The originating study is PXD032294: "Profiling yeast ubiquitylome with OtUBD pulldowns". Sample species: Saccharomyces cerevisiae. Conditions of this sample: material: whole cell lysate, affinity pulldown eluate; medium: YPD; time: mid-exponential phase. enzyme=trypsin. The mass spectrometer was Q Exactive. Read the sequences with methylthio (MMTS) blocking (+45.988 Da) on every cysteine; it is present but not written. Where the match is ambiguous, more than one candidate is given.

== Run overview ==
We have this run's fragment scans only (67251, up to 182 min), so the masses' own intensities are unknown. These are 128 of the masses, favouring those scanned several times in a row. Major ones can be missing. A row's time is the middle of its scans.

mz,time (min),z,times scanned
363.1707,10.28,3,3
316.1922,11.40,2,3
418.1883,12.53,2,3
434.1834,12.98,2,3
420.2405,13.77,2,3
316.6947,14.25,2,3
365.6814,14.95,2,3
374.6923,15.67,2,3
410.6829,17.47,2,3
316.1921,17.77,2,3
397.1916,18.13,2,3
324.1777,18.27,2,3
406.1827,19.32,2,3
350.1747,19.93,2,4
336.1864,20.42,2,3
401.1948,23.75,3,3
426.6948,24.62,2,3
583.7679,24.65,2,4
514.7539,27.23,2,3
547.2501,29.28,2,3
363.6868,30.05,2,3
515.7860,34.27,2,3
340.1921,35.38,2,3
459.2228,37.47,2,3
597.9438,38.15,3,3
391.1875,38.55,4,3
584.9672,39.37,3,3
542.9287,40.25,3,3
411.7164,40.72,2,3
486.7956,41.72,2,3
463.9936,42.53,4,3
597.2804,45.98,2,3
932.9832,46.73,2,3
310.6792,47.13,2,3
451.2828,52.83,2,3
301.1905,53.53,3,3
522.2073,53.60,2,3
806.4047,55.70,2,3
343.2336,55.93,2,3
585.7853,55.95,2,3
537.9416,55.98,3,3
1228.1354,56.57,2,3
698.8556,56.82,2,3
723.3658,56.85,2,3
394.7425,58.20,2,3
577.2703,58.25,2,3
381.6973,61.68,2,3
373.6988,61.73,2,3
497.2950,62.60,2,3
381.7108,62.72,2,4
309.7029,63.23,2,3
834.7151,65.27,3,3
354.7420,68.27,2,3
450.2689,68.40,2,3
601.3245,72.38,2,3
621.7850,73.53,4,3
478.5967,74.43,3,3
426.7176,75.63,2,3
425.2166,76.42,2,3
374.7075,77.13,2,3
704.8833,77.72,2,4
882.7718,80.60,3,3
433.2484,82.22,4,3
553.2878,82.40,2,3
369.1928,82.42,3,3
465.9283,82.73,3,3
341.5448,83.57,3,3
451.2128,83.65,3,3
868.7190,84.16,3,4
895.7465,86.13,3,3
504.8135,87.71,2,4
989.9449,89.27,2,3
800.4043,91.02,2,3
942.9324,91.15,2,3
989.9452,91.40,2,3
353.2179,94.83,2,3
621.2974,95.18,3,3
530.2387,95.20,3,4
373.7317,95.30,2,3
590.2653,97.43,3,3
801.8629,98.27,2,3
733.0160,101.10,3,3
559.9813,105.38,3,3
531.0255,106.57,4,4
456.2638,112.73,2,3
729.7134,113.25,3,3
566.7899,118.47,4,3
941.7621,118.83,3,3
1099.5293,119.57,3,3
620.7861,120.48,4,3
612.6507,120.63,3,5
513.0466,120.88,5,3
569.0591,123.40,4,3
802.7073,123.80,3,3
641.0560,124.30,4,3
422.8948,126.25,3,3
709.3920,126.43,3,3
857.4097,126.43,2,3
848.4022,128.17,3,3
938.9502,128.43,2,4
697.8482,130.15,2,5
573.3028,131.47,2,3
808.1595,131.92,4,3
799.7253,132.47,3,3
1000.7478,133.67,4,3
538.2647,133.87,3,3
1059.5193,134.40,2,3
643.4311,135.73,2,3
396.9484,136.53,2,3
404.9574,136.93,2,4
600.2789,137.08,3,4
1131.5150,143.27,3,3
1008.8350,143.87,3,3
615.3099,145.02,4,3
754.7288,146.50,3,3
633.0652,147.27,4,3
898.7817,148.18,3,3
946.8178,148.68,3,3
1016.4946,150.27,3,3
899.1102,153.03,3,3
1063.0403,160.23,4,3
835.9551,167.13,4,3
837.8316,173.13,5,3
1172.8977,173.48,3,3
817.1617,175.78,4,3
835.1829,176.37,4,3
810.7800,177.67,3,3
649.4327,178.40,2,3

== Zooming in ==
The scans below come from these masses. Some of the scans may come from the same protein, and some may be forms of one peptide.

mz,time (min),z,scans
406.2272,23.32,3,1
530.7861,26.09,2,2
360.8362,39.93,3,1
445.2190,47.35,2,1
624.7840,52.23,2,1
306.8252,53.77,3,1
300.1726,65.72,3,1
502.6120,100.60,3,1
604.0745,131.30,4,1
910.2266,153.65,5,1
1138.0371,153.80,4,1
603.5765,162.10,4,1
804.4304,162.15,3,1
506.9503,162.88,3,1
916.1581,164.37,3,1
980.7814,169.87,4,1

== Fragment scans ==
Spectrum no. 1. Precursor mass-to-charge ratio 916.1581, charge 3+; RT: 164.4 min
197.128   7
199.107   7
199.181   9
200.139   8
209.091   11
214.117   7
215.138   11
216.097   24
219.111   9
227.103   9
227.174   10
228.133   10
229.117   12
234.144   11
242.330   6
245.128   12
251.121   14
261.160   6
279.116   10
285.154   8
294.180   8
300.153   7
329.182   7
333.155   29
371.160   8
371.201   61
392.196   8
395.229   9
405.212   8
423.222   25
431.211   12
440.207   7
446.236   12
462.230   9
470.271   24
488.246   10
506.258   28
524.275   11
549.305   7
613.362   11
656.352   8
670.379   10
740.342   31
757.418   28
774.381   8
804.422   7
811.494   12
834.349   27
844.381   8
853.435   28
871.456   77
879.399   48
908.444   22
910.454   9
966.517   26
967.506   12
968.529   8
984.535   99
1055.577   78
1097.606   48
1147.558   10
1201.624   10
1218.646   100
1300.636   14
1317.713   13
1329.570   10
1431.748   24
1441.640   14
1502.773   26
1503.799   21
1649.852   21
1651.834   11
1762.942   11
Proposed sequence: EPLTTTDLILFANVYALNSSLVHSK
Est. probability: 0.99
Protein: Methionine--tRNA ligase, cytoplasmic (MES1, P00958)
Identified fragments:
  234.144 y(2)
  371.201 y(3)
  470.271 y(4)
  670.379 y(6)
  757.418 y(7)
  1055.577 y(10)
  1218.646 y(11)
  1317.713 y(12)
  1431.748 y(13)
  1502.773 y(14)
  1649.852 y(15)
  227.103 b(2)
  871.456 b(8)
  984.535 b(9)
  1097.606 b(10)
  1762.942 b(16)
  967.506 y(9)-NH3
  1201.624 y(11)-NH3
  209.091 b(2)-H2O
  423.222 b(4)-H2O
  524.275 b(5)-H2O
  740.342 b(7)-H2O
  853.435 b(8)-H2O
  966.517 b(9)-H2O
  199.107 a(2)
  197.128 LT-H2O internal
  199.181 LI-CO internal
  200.139 LN-CO internal
  214.117 NV internal
  215.138 LT internal
  219.111 FA internal
  227.174 LI internal
  228.133 LN internal
  229.117 DL internal
  261.160 LF internal
  285.154 ANV internal
  333.155 FAN internal
  431.211 TTDL internal
  446.236 LFAN internal
  462.230 YALN internal

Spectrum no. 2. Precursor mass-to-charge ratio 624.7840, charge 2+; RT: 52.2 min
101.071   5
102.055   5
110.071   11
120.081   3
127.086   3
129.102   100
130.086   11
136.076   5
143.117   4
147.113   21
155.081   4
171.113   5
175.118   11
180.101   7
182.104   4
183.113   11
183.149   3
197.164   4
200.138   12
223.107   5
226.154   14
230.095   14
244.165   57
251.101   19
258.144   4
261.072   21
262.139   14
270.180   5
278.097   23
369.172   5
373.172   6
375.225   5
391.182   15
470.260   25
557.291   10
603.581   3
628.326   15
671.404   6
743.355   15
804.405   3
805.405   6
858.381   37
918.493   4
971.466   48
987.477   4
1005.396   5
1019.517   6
Proposed sequence: CKLDDASPEPK
Est. probability: 0.99
Protein: Methionine--tRNA ligase, cytoplasmic (MES1, P00958)
Identified fragments:
  147.113 y(1)
  244.165 y(2)
  470.260 y(4)
  557.291 y(5)
  628.326 y(6)
  743.355 y(7)
  858.381 y(8)
  971.466 y(9)
  278.097 b(2)
  391.182 b(3)
  1005.396 b(9)
  129.102 y(1)-H2O
  130.086 y(1)-NH3
  226.154 y(2)-H2O
  261.072 b(2)-NH3
  373.172 b(3)-H2O
  102.055 E immonium

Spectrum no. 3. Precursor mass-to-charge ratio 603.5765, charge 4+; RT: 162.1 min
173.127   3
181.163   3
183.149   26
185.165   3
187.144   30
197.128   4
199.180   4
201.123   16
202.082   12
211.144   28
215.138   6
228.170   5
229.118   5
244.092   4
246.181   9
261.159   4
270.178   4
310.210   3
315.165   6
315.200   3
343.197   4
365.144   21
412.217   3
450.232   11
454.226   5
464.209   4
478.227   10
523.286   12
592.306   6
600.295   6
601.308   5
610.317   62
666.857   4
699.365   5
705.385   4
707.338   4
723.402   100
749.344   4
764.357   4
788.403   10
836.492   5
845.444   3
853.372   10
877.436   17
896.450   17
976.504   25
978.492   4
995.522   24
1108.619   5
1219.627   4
Proposed sequence: KVSNYDGLVKDINEILSNYVK
Est. probability: 0.99
Protein: Methionine--tRNA ligase, cytoplasmic (MES1, P00958)
Identified fragments:
  246.181 y(2)
  523.286 y(4)
  610.317 y(5)
  723.402 y(6)
  836.492 y(7)
  228.170 b(2)
  315.200 b(3)
  592.306 b(5)
  707.338 b(6)
  764.357 b(7)
  877.436 b(8)
  976.504 b(9)
  1219.627 b(11)
  666.857 b(12)++
  788.403 b(14)++
  705.385 y(6)-H2O
  211.144 b(2)-NH3
  412.217 b(4)-NH3
  601.308 b(11)-H2O++
  173.127 LS-CO internal
  201.123 LS internal
  202.082 SN internal
  229.118 DI internal
  244.092 NE internal
  270.178 GLV internal
  315.165 LSN internal
  343.197 VKD internal
  365.144 SNY internal
  464.209 VSNY internal
  478.227 LSNY internal

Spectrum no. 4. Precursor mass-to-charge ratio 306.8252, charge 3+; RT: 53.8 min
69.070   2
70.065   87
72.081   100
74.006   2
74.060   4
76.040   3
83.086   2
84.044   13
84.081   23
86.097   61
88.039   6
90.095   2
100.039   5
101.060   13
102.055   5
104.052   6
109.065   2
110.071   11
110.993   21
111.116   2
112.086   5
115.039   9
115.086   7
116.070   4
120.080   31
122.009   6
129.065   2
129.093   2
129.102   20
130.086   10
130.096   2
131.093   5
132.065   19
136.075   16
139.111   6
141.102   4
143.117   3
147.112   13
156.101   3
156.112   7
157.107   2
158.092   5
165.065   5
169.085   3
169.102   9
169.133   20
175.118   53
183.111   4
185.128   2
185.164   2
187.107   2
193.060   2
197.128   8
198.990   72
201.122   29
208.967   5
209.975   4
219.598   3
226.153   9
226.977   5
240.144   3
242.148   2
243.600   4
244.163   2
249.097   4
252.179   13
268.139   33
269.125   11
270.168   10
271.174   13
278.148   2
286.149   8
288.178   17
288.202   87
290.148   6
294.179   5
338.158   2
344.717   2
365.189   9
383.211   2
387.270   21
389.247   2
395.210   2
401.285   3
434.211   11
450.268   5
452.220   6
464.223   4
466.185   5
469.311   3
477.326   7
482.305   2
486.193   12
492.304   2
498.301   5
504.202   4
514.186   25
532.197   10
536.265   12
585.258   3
Proposed sequence: ERPCVLR
Est. probability: 0.99
Protein: Multifunctional tryptophan biosynthesis protein (TRP3, P00937)
Identified fragments:
  175.118 y(1)
  288.202 y(2)
  387.270 y(3)
  536.265 y(4)
  395.210 y(6)++
  286.149 b(2)
  532.197 b(4)
  157.107 y(1)-H2O
  158.092 y(1)-NH3
  271.174 y(2)-NH3
  268.139 b(2)-H2O
  269.125 b(2)-NH3
  365.189 b(3)-H2O
  514.186 b(4)-H2O
  102.055 a(1)
  504.202 a(4)
  70.065 P immonium
  72.081 V immonium
  84.044 E-H2O immonium
  86.097 L/I immonium
  112.086 R-NH3 immonium

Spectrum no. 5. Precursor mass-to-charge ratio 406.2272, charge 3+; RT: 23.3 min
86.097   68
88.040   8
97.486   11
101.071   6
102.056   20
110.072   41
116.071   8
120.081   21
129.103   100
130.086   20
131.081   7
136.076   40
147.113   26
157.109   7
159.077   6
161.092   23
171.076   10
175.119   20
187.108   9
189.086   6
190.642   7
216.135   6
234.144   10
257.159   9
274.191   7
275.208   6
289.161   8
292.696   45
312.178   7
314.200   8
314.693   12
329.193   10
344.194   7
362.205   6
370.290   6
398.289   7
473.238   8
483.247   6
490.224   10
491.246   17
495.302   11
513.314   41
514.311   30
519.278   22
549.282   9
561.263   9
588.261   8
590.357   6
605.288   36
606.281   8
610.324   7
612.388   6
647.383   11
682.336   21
Proposed sequence: RKIDVNEQSK
Est. probability: 0.99
Protein: Multifunctional tryptophan biosynthesis protein (TRP3, P00937)
Identified fragments:
  147.113 y(1)
  234.144 y(2)
  362.205 y(3)
  491.246 y(4)
  605.288 y(5)
  398.289 b(3)
  513.314 b(4)
  257.159 b(4)++
  612.388 b(5)
  129.103 y(1)-H2O
  130.086 y(1)-NH3
  216.135 y(2)-H2O
  344.194 y(3)-H2O
  473.238 y(4)-H2O
  588.261 y(5)-NH3
  190.642 b(3)-H2O++
  495.302 b(4)-H2O
  370.290 a(3)
  86.097 L/I immonium
  88.040 D immonium
  101.071 Q immonium
  102.056 E immonium

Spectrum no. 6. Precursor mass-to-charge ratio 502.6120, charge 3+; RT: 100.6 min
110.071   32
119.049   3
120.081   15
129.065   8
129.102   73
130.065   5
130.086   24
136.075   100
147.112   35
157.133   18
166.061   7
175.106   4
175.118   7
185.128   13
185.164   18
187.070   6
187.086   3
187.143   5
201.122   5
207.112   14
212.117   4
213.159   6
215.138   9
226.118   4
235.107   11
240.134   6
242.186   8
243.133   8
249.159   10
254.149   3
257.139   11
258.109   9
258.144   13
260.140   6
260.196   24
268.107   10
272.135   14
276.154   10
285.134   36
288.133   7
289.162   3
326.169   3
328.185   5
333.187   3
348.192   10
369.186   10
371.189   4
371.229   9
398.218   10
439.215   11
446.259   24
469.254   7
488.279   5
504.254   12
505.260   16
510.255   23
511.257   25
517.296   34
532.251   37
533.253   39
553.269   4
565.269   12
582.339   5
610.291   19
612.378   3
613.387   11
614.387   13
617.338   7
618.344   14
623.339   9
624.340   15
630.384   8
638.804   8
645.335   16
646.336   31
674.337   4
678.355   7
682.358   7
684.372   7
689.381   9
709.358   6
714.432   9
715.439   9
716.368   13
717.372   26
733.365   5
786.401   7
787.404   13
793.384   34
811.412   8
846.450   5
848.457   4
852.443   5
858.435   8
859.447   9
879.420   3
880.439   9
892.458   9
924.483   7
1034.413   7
Proposed sequence: FHLAILEGHNINK
Est. probability: 0.99
Protein: Methionine--tRNA ligase, cytoplasmic (MES1, P00958)
Identified fragments:
  147.112 y(1)
  488.279 y(4)
  682.358 y(6)
  924.483 y(8)
  285.134 b(2)
  398.218 b(3)
  469.254 b(4)
  582.339 b(5)
  623.339 b(11)++
  129.102 y(1)-H2O
  130.086 y(1)-NH3
  257.139 a(2)
  110.071 H immonium
  120.081 F immonium
Probably mixed in: RDPYLAYIAYEK (3+), giving b(2) 272.135, y(2) 276.154, b(3) 369.186, y(3) 439.215, y(4) 510.255, b(4) 532.251, b(5) 645.335, b(6) 716.368, y(6) 786.401

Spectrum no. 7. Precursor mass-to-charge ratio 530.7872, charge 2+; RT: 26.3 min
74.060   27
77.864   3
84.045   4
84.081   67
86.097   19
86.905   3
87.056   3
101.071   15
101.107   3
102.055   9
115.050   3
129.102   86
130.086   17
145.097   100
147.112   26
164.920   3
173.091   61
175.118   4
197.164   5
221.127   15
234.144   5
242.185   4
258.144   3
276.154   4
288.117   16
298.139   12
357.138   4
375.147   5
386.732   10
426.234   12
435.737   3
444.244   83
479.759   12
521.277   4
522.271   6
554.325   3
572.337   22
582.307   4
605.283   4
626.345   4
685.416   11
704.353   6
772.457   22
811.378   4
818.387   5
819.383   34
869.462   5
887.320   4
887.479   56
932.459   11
Against scan 5, the neutral mass is about 156.10 Da lighter. Shared peaks include scan 5's y(1), y(2) and y(5). Moved by the same mass: scan 5's b(3) to 242.185 (b(2) here).
Proposed sequence: KIDVNEQSK
Est. probability: 0.95
Protein: Multifunctional tryptophan biosynthesis protein (TRP3, P00937)
Identified fragments:
  147.112 y(1)
  234.144 y(2)
  605.283 y(5)
  704.353 y(6)
  819.383 y(7)
  932.459 y(8)
  242.185 b(2)
  129.102 y(1)-H2O
  130.086 y(1)-NH3
  101.107 a(1)
  522.271 precursor-NH3++
  84.045 E-H2O immonium
  84.081 K-NH3 immonium
  86.097 L/I immonium
  87.056 N immonium
  101.071 Q immonium
  102.055 E immonium
Probably mixed in: TADSIKPAEK (2+), giving b(2) 173.091, y(2) 276.154, b(3) 288.117, b(4) 375.147, y(4) 444.244, y(5) 572.337, y(6) 685.416, y(7) 772.457, y(8) 887.479

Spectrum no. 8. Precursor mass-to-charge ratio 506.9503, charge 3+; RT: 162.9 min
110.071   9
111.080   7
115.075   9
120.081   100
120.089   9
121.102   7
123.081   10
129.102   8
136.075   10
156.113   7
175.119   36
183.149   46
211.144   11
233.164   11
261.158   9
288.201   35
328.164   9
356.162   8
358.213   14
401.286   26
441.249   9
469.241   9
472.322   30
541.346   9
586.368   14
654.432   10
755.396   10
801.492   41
Proposed sequence: EPFLLFDANAILR
Est. probability: 0.90
Protein: Methionine--tRNA ligase, cytoplasmic (MES1, P00958)
Identified fragments:
  175.119 y(1)
  288.201 y(2)
  401.286 y(3)
  472.322 y(4)
  586.368 y(5)
  755.396 y(7)-NH3
  356.162 b(3)-H2O
  469.241 b(4)-H2O
  233.164 FL-CO internal
  261.158 FL internal
  358.213 PFL internal
  120.081 F immonium

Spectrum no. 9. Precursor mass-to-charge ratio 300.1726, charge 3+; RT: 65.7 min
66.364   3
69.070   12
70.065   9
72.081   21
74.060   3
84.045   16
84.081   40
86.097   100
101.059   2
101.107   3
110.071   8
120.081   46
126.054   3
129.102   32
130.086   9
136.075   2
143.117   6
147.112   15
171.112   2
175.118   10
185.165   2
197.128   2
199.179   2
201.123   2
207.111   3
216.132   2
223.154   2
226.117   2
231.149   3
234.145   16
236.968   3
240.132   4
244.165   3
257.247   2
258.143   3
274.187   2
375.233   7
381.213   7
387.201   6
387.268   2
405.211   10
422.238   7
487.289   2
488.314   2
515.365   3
Proposed sequence: KEFIFSK
Est. probability: 0.95
Protein: Multifunctional tryptophan biosynthesis protein (TRP3, P00937)
Identified fragments:
  147.112 y(1)
  74.060 y(1)++
  234.145 y(2)
  381.213 y(3)
  258.143 b(2)
  405.211 b(3)
  129.102 y(1)-H2O
  130.086 y(1)-NH3
  216.132 y(2)-H2O
  240.132 b(2)-H2O
  387.201 b(3)-H2O
  101.107 a(1)
  84.045 E-H2O immonium
  84.081 K-NH3 immonium
  86.097 L/I immonium
  120.081 F immonium

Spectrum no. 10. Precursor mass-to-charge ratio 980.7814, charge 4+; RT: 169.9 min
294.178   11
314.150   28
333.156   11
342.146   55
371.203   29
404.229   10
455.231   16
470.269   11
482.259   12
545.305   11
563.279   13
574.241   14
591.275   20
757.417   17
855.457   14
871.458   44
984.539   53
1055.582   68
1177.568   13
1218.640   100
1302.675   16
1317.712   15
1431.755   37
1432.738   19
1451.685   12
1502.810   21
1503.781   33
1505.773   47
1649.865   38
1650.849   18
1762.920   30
Proposed sequence: AIENYLVELKEPLTTTDLILFANVYALNSSLVHSK selected as M+1
Est. probability: 0.65
Could also be: AIENYLVELKEPLTTTDLILFAN[+0.9840]VYALNSSLVHSK (0.25)
Deamidation and a 13C precursor both add about 1 Da.
Protein: Methionine--tRNA ligase, cytoplasmic (MES1, P00958)
Identified fragments for the first candidate:
  371.203 y(3)
  470.269 y(4)
  757.417 y(7)
  871.458 y(8)
  984.539 y(9)
  1055.582 y(10)
  1218.640 y(11)
  1317.712 y(12)
  1431.755 y(13)
  1502.810 y(14)
  1649.865 y(15)
  1762.920 y(16)
  591.275 b(5)
  1302.675 b(11)
  574.241 b(5)-NH3
  563.279 a(5)
  333.156 FAN internal

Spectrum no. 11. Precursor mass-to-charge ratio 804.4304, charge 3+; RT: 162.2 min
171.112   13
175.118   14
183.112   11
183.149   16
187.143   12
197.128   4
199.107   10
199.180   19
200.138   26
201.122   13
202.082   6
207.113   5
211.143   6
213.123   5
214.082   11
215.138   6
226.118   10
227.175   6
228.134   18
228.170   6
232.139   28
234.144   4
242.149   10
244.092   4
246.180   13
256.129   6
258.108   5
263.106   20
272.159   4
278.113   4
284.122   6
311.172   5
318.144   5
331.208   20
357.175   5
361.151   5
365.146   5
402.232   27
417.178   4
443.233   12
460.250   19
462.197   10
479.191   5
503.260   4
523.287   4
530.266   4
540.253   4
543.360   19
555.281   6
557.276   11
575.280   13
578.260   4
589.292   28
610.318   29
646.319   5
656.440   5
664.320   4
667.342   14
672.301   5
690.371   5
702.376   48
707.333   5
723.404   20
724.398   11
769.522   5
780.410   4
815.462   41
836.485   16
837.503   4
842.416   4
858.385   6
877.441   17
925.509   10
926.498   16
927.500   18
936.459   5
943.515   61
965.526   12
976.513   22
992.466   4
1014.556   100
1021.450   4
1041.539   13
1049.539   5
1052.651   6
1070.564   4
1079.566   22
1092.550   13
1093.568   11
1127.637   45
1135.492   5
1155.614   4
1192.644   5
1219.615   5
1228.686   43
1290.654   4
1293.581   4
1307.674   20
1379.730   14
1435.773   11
The same neutral mass as scan 3, at another charge and at about the same time. The peaks in common include scan 3's b(8), b(9), b(11), y(2), y(4), y(5), y(6) and y(7).
Proposed sequence: KVSNYDGLVKDINEILSNYVK
Est. probability: 0.99
Protein: Methionine--tRNA ligase, cytoplasmic (MES1, P00958)
Identified fragments:
  246.180 y(2)
  523.287 y(4)
  610.318 y(5)
  723.404 y(6)
  836.485 y(7)
  965.526 y(8)
  1079.566 y(9)
  1192.644 y(10)
  1307.674 y(11)
  1435.773 y(12)
  1092.550 y(19)++
  228.170 b(2)
  707.333 b(6)
  877.441 b(8)
  976.513 b(9)
  1219.615 b(11)
  1290.654 y(11)-NH3
  815.462 y(14)-H2O++
  211.143 b(2)-NH3
  575.280 b(5)-NH3
  357.175 INE internal
  365.146 SNY internal

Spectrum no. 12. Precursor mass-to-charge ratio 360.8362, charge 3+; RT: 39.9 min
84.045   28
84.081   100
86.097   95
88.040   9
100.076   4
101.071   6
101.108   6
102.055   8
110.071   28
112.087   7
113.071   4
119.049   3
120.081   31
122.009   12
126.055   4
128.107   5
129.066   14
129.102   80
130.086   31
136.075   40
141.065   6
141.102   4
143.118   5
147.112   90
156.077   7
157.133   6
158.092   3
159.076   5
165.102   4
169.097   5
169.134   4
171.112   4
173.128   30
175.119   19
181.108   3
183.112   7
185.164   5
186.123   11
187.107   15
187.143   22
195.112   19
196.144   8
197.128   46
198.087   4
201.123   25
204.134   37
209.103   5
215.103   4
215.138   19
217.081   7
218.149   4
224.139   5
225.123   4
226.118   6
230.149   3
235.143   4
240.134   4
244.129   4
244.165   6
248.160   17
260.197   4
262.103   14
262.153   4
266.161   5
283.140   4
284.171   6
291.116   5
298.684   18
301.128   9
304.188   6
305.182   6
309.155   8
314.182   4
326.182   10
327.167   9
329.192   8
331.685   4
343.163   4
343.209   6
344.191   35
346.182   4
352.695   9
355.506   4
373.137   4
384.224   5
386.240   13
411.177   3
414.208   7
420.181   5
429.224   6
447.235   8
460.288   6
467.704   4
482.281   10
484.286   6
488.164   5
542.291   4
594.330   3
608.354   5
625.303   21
Proposed sequence: QLCDKYHK
Est. probability: 0.95
Protein: Methionine--tRNA ligase, cytoplasmic (MES1, P00958)
Identified fragments:
  147.112 y(1)
  284.171 y(2)
  447.235 y(3)
  420.181 y(6)++
  467.704 b(7)++
  129.102 y(1)-H2O
  130.086 y(1)-NH3
  266.161 y(2)-H2O
  429.224 y(3)-H2O
  411.177 y(6)-H2O++
  224.139 b(2)-H2O
  225.123 b(2)-NH3
  373.137 b(3)-H2O
  488.164 b(4)-H2O
  101.071 a(1)
  84.045 Q-NH3 immonium
  84.081 K-NH3 immonium
  86.097 L/I immonium
  88.040 D immonium
  101.108 K immonium
  110.071 H immonium
  136.075 Y immonium

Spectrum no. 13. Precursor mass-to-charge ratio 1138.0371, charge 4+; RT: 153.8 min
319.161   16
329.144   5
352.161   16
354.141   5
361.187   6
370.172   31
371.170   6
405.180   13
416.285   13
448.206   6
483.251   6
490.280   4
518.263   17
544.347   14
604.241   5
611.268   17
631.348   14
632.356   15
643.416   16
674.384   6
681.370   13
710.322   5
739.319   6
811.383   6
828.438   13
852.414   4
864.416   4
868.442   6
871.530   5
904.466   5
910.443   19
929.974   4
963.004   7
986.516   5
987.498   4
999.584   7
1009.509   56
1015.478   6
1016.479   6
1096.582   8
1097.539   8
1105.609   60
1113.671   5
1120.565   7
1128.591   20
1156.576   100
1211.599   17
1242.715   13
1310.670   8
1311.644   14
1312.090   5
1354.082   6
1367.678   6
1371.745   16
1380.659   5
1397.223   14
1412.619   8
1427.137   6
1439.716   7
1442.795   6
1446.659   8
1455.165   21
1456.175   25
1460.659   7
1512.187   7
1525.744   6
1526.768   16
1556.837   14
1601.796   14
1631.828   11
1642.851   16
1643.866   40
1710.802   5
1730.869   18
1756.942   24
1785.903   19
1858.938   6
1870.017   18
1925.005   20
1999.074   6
Proposed sequence: DNVPFHTVVFPGSQLGTEENWTMLHHLNTTEYLQYEN[+0.9840]GK selected as M+2
Est. probability: 0.90
Protein: Methionine--tRNA ligase, cytoplasmic (MES1, P00958)
Identified fragments:
  319.161 y(3)
  448.206 y(4)
  611.268 y(5)
  739.319 y(6)
  370.172 y(6)++
  852.414 y(7)
  1015.478 y(8)
  1460.659 y(12)
  1710.802 y(14)
  1455.165 y(24)++
  329.144 b(3)
  710.322 b(6)
  811.383 b(7)
  910.443 b(8)
  1009.509 b(9)
  1156.576 b(10)
  1310.670 b(12)
  1525.744 b(14)
  1446.659 y(24)-NH3++
  1380.659 b(13)-NH3
  1128.591 a(10)
  681.370 PFHTVV internal
  1016.479 y(8) iso1

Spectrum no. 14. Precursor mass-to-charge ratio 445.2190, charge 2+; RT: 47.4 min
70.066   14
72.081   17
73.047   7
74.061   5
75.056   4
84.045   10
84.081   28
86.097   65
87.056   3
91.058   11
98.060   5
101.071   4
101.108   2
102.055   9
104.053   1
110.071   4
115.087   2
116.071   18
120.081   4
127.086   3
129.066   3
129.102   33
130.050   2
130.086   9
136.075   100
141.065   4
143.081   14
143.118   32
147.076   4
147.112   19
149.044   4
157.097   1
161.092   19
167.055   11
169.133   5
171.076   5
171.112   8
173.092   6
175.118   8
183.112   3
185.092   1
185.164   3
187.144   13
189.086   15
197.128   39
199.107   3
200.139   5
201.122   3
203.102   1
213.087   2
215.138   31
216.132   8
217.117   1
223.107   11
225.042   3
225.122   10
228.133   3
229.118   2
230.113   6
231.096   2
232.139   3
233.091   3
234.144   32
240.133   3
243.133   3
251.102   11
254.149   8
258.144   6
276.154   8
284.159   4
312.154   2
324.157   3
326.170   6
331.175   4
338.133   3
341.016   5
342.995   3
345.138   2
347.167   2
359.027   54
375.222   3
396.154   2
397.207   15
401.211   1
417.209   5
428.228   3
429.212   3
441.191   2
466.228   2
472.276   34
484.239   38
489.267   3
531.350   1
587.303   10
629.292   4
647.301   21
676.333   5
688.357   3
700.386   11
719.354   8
Proposed sequence: ELYSYSK
Est. probability: 0.99
Protein: Multifunctional tryptophan biosynthesis protein (TRP3, P00937)
Identified fragments:
  147.112 y(1)
  234.144 y(2)
  397.207 y(3)
  484.239 y(4)
  647.301 y(5)
  324.157 y(5)++
  243.133 b(2)
  129.102 y(1)-H2O
  130.086 y(1)-NH3
  216.132 y(2)-H2O
  217.117 y(2)-NH3
  466.228 y(4)-H2O
  629.292 y(5)-H2O
  225.122 b(2)-H2O
  102.055 a(1)
  215.138 a(2)
  338.133 SYS internal
  84.045 E-H2O immonium
  84.081 K-NH3 immonium
  86.097 L/I immonium
  101.108 K immonium
  136.075 Y immonium

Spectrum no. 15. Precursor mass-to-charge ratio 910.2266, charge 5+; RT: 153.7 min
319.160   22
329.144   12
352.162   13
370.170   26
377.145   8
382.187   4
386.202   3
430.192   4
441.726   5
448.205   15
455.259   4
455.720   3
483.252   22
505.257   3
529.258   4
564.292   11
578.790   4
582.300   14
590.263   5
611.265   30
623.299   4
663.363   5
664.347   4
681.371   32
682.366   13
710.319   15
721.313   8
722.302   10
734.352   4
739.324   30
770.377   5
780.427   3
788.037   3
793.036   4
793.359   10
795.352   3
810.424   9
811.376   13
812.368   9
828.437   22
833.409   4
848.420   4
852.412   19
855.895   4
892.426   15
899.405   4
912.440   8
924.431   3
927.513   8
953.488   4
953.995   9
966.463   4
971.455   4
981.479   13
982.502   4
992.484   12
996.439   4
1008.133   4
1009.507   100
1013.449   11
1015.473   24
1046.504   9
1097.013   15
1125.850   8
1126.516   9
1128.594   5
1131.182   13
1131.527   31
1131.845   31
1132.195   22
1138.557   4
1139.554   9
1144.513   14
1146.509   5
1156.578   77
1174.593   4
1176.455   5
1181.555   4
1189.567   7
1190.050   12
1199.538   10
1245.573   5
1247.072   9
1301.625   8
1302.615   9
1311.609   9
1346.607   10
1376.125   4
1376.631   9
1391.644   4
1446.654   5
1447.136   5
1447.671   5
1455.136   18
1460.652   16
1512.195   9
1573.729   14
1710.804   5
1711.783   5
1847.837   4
Proposed sequence: DNVPFHTVVFPGSQLGTEENWTMLHHLNTTEYLQYEN[+0.9840]GK
Est. probability: 0.95
Protein: Methionine--tRNA ligase, cytoplasmic (MES1, P00958)
Identified fragments:
  319.160 y(3)
  448.205 y(4)
  611.265 y(5)
  739.324 y(6)
  370.170 y(6)++
  852.412 y(7)
  1015.473 y(8)
  1144.513 y(9)
  1245.573 y(10)
  1346.607 y(11)
  1460.652 y(12)
  1573.729 y(13)
  1710.804 y(14)
  855.895 y(14)++
  1847.837 y(15)
  924.431 y(15)++
  1046.504 y(17)++
  1097.013 y(18)++
  1190.050 y(19)++
  1247.072 y(20)++
  1311.609 y(21)++
  1376.125 y(22)++
  1455.136 y(24)++
  1008.133 y(25)+++
  1131.182 y(29)+++
  329.144 b(3)
  710.319 b(6)
  811.376 b(7)
  455.720 b(8)++
  1009.507 b(9)
  505.257 b(9)++
  1156.578 b(10)
  578.790 b(10)++
  848.420 b(16)++
  430.192 y(4)-H2O
  721.313 y(6)-H2O
  722.302 y(6)-NH3
  1126.516 y(9)-H2O
  1181.555 y(19)-NH3++
  1302.615 y(21)-H2O++
  1446.654 y(24)-NH3++
  793.359 b(7)-H2O
  892.426 b(8)-H2O
  992.484 b(9)-NH3
  1138.557 b(10)-H2O
  1139.554 b(10)-NH3
  382.187 PFH internal
  386.202 GSQL internal
  483.252 PGSQL internal
  582.300 PFHTV internal
  681.371 PFHTVV internal
  1376.631 y(22)++ iso1

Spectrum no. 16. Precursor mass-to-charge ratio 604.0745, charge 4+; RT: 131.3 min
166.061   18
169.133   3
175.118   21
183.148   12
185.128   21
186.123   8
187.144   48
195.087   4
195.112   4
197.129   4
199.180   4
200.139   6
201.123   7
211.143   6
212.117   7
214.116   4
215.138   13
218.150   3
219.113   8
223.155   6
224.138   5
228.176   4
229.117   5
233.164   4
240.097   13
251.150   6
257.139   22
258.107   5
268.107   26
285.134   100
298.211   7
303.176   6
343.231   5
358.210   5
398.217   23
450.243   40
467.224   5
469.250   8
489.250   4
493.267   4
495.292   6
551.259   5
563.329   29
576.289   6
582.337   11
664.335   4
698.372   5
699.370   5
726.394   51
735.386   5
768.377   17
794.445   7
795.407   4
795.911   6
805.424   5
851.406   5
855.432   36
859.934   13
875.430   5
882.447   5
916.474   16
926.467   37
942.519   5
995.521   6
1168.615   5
Compared with scan 6, the neutral mass is about 907.45 Da heavier. The peaks in common include scan 6's b(2), b(3), b(4) and b(5).
Proposed sequence: FHLAILEGHNINKAEYLFQR
Est. probability: 0.99
Protein: Methionine--tRNA ligase, cytoplasmic (MES1, P00958)
Identified fragments:
  175.118 y(1)
  303.176 y(2)
  450.243 y(3)
  563.329 y(4)
  726.394 y(5)
  855.432 y(6)
  926.467 y(7)
  1168.615 y(9)
  698.372 y(11)++
  795.407 y(13)++
  859.934 y(14)++
  916.474 y(15)++
  285.134 b(2)
  398.217 b(3)
  469.250 b(4)
  582.337 b(5)
  576.289 y(9)-NH3++
  851.406 y(14)-NH3++
  257.139 a(2)
  185.128 LA internal
  195.087 GH internal
  200.139 KA internal
  223.155 HL-CO internal
  251.150 HL internal
  298.211 LAI internal
  795.911 y(13)++ iso1

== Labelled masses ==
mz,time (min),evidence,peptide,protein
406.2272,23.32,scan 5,RKIDVNEQSK,TRP3
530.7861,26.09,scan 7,KIDVNEQSK,TRP3
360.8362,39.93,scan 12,QLCDKYHK,MES1
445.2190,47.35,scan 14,ELYSYSK,TRP3
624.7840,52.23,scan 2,CKLDDASPEPK,MES1
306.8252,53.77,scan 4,ERPCVLR,TRP3
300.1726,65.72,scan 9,KEFIFSK,TRP3
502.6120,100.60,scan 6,FHLAILEGHNINK,MES1
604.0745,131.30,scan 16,FHLAILEGHNINKAEYLFQR,MES1
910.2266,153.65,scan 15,DNVPFHTVVFPGSQLGTEENWTMLHHLNTTEYLQYEN[+0.9840]GK,MES1
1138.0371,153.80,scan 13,DNVPFHTVVFPGSQLGTEENWTMLHHLNTTEYLQYEN[+0.9840]GK selected as M+2,MES1
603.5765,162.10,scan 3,KVSNYDGLVKDINEILSNYVK,MES1
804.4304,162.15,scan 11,KVSNYDGLVKDINEILSNYVK,MES1
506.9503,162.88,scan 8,EPFLLFDANAILR,MES1
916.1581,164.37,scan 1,EPLTTTDLILFANVYALNSSLVHSK,MES1
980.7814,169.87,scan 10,AIENYLVELKEPLTTTDLILFANVYALNSSLVHSK selected as M+1 (uncertain),MES1

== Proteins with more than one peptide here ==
- Scans 1, 2, 3, 6, 8, 10, 11, 12, 13, 15 and 16: 9 peptides of Methionine--tRNA ligase, cytoplasmic (MES1, P00958). These scans cover residues 54-66, 108-142, 263-270, 367-377, 487-525, 608-628 and 714-733 of its 751 residues.
- Scans 4, 5, 7, 9 and 14: 5 peptides of Multifunctional tryptophan biosynthesis protein (TRP3, P00937). These scans cover residues 224-233, 336-349 and 377-383 of its 484 residues.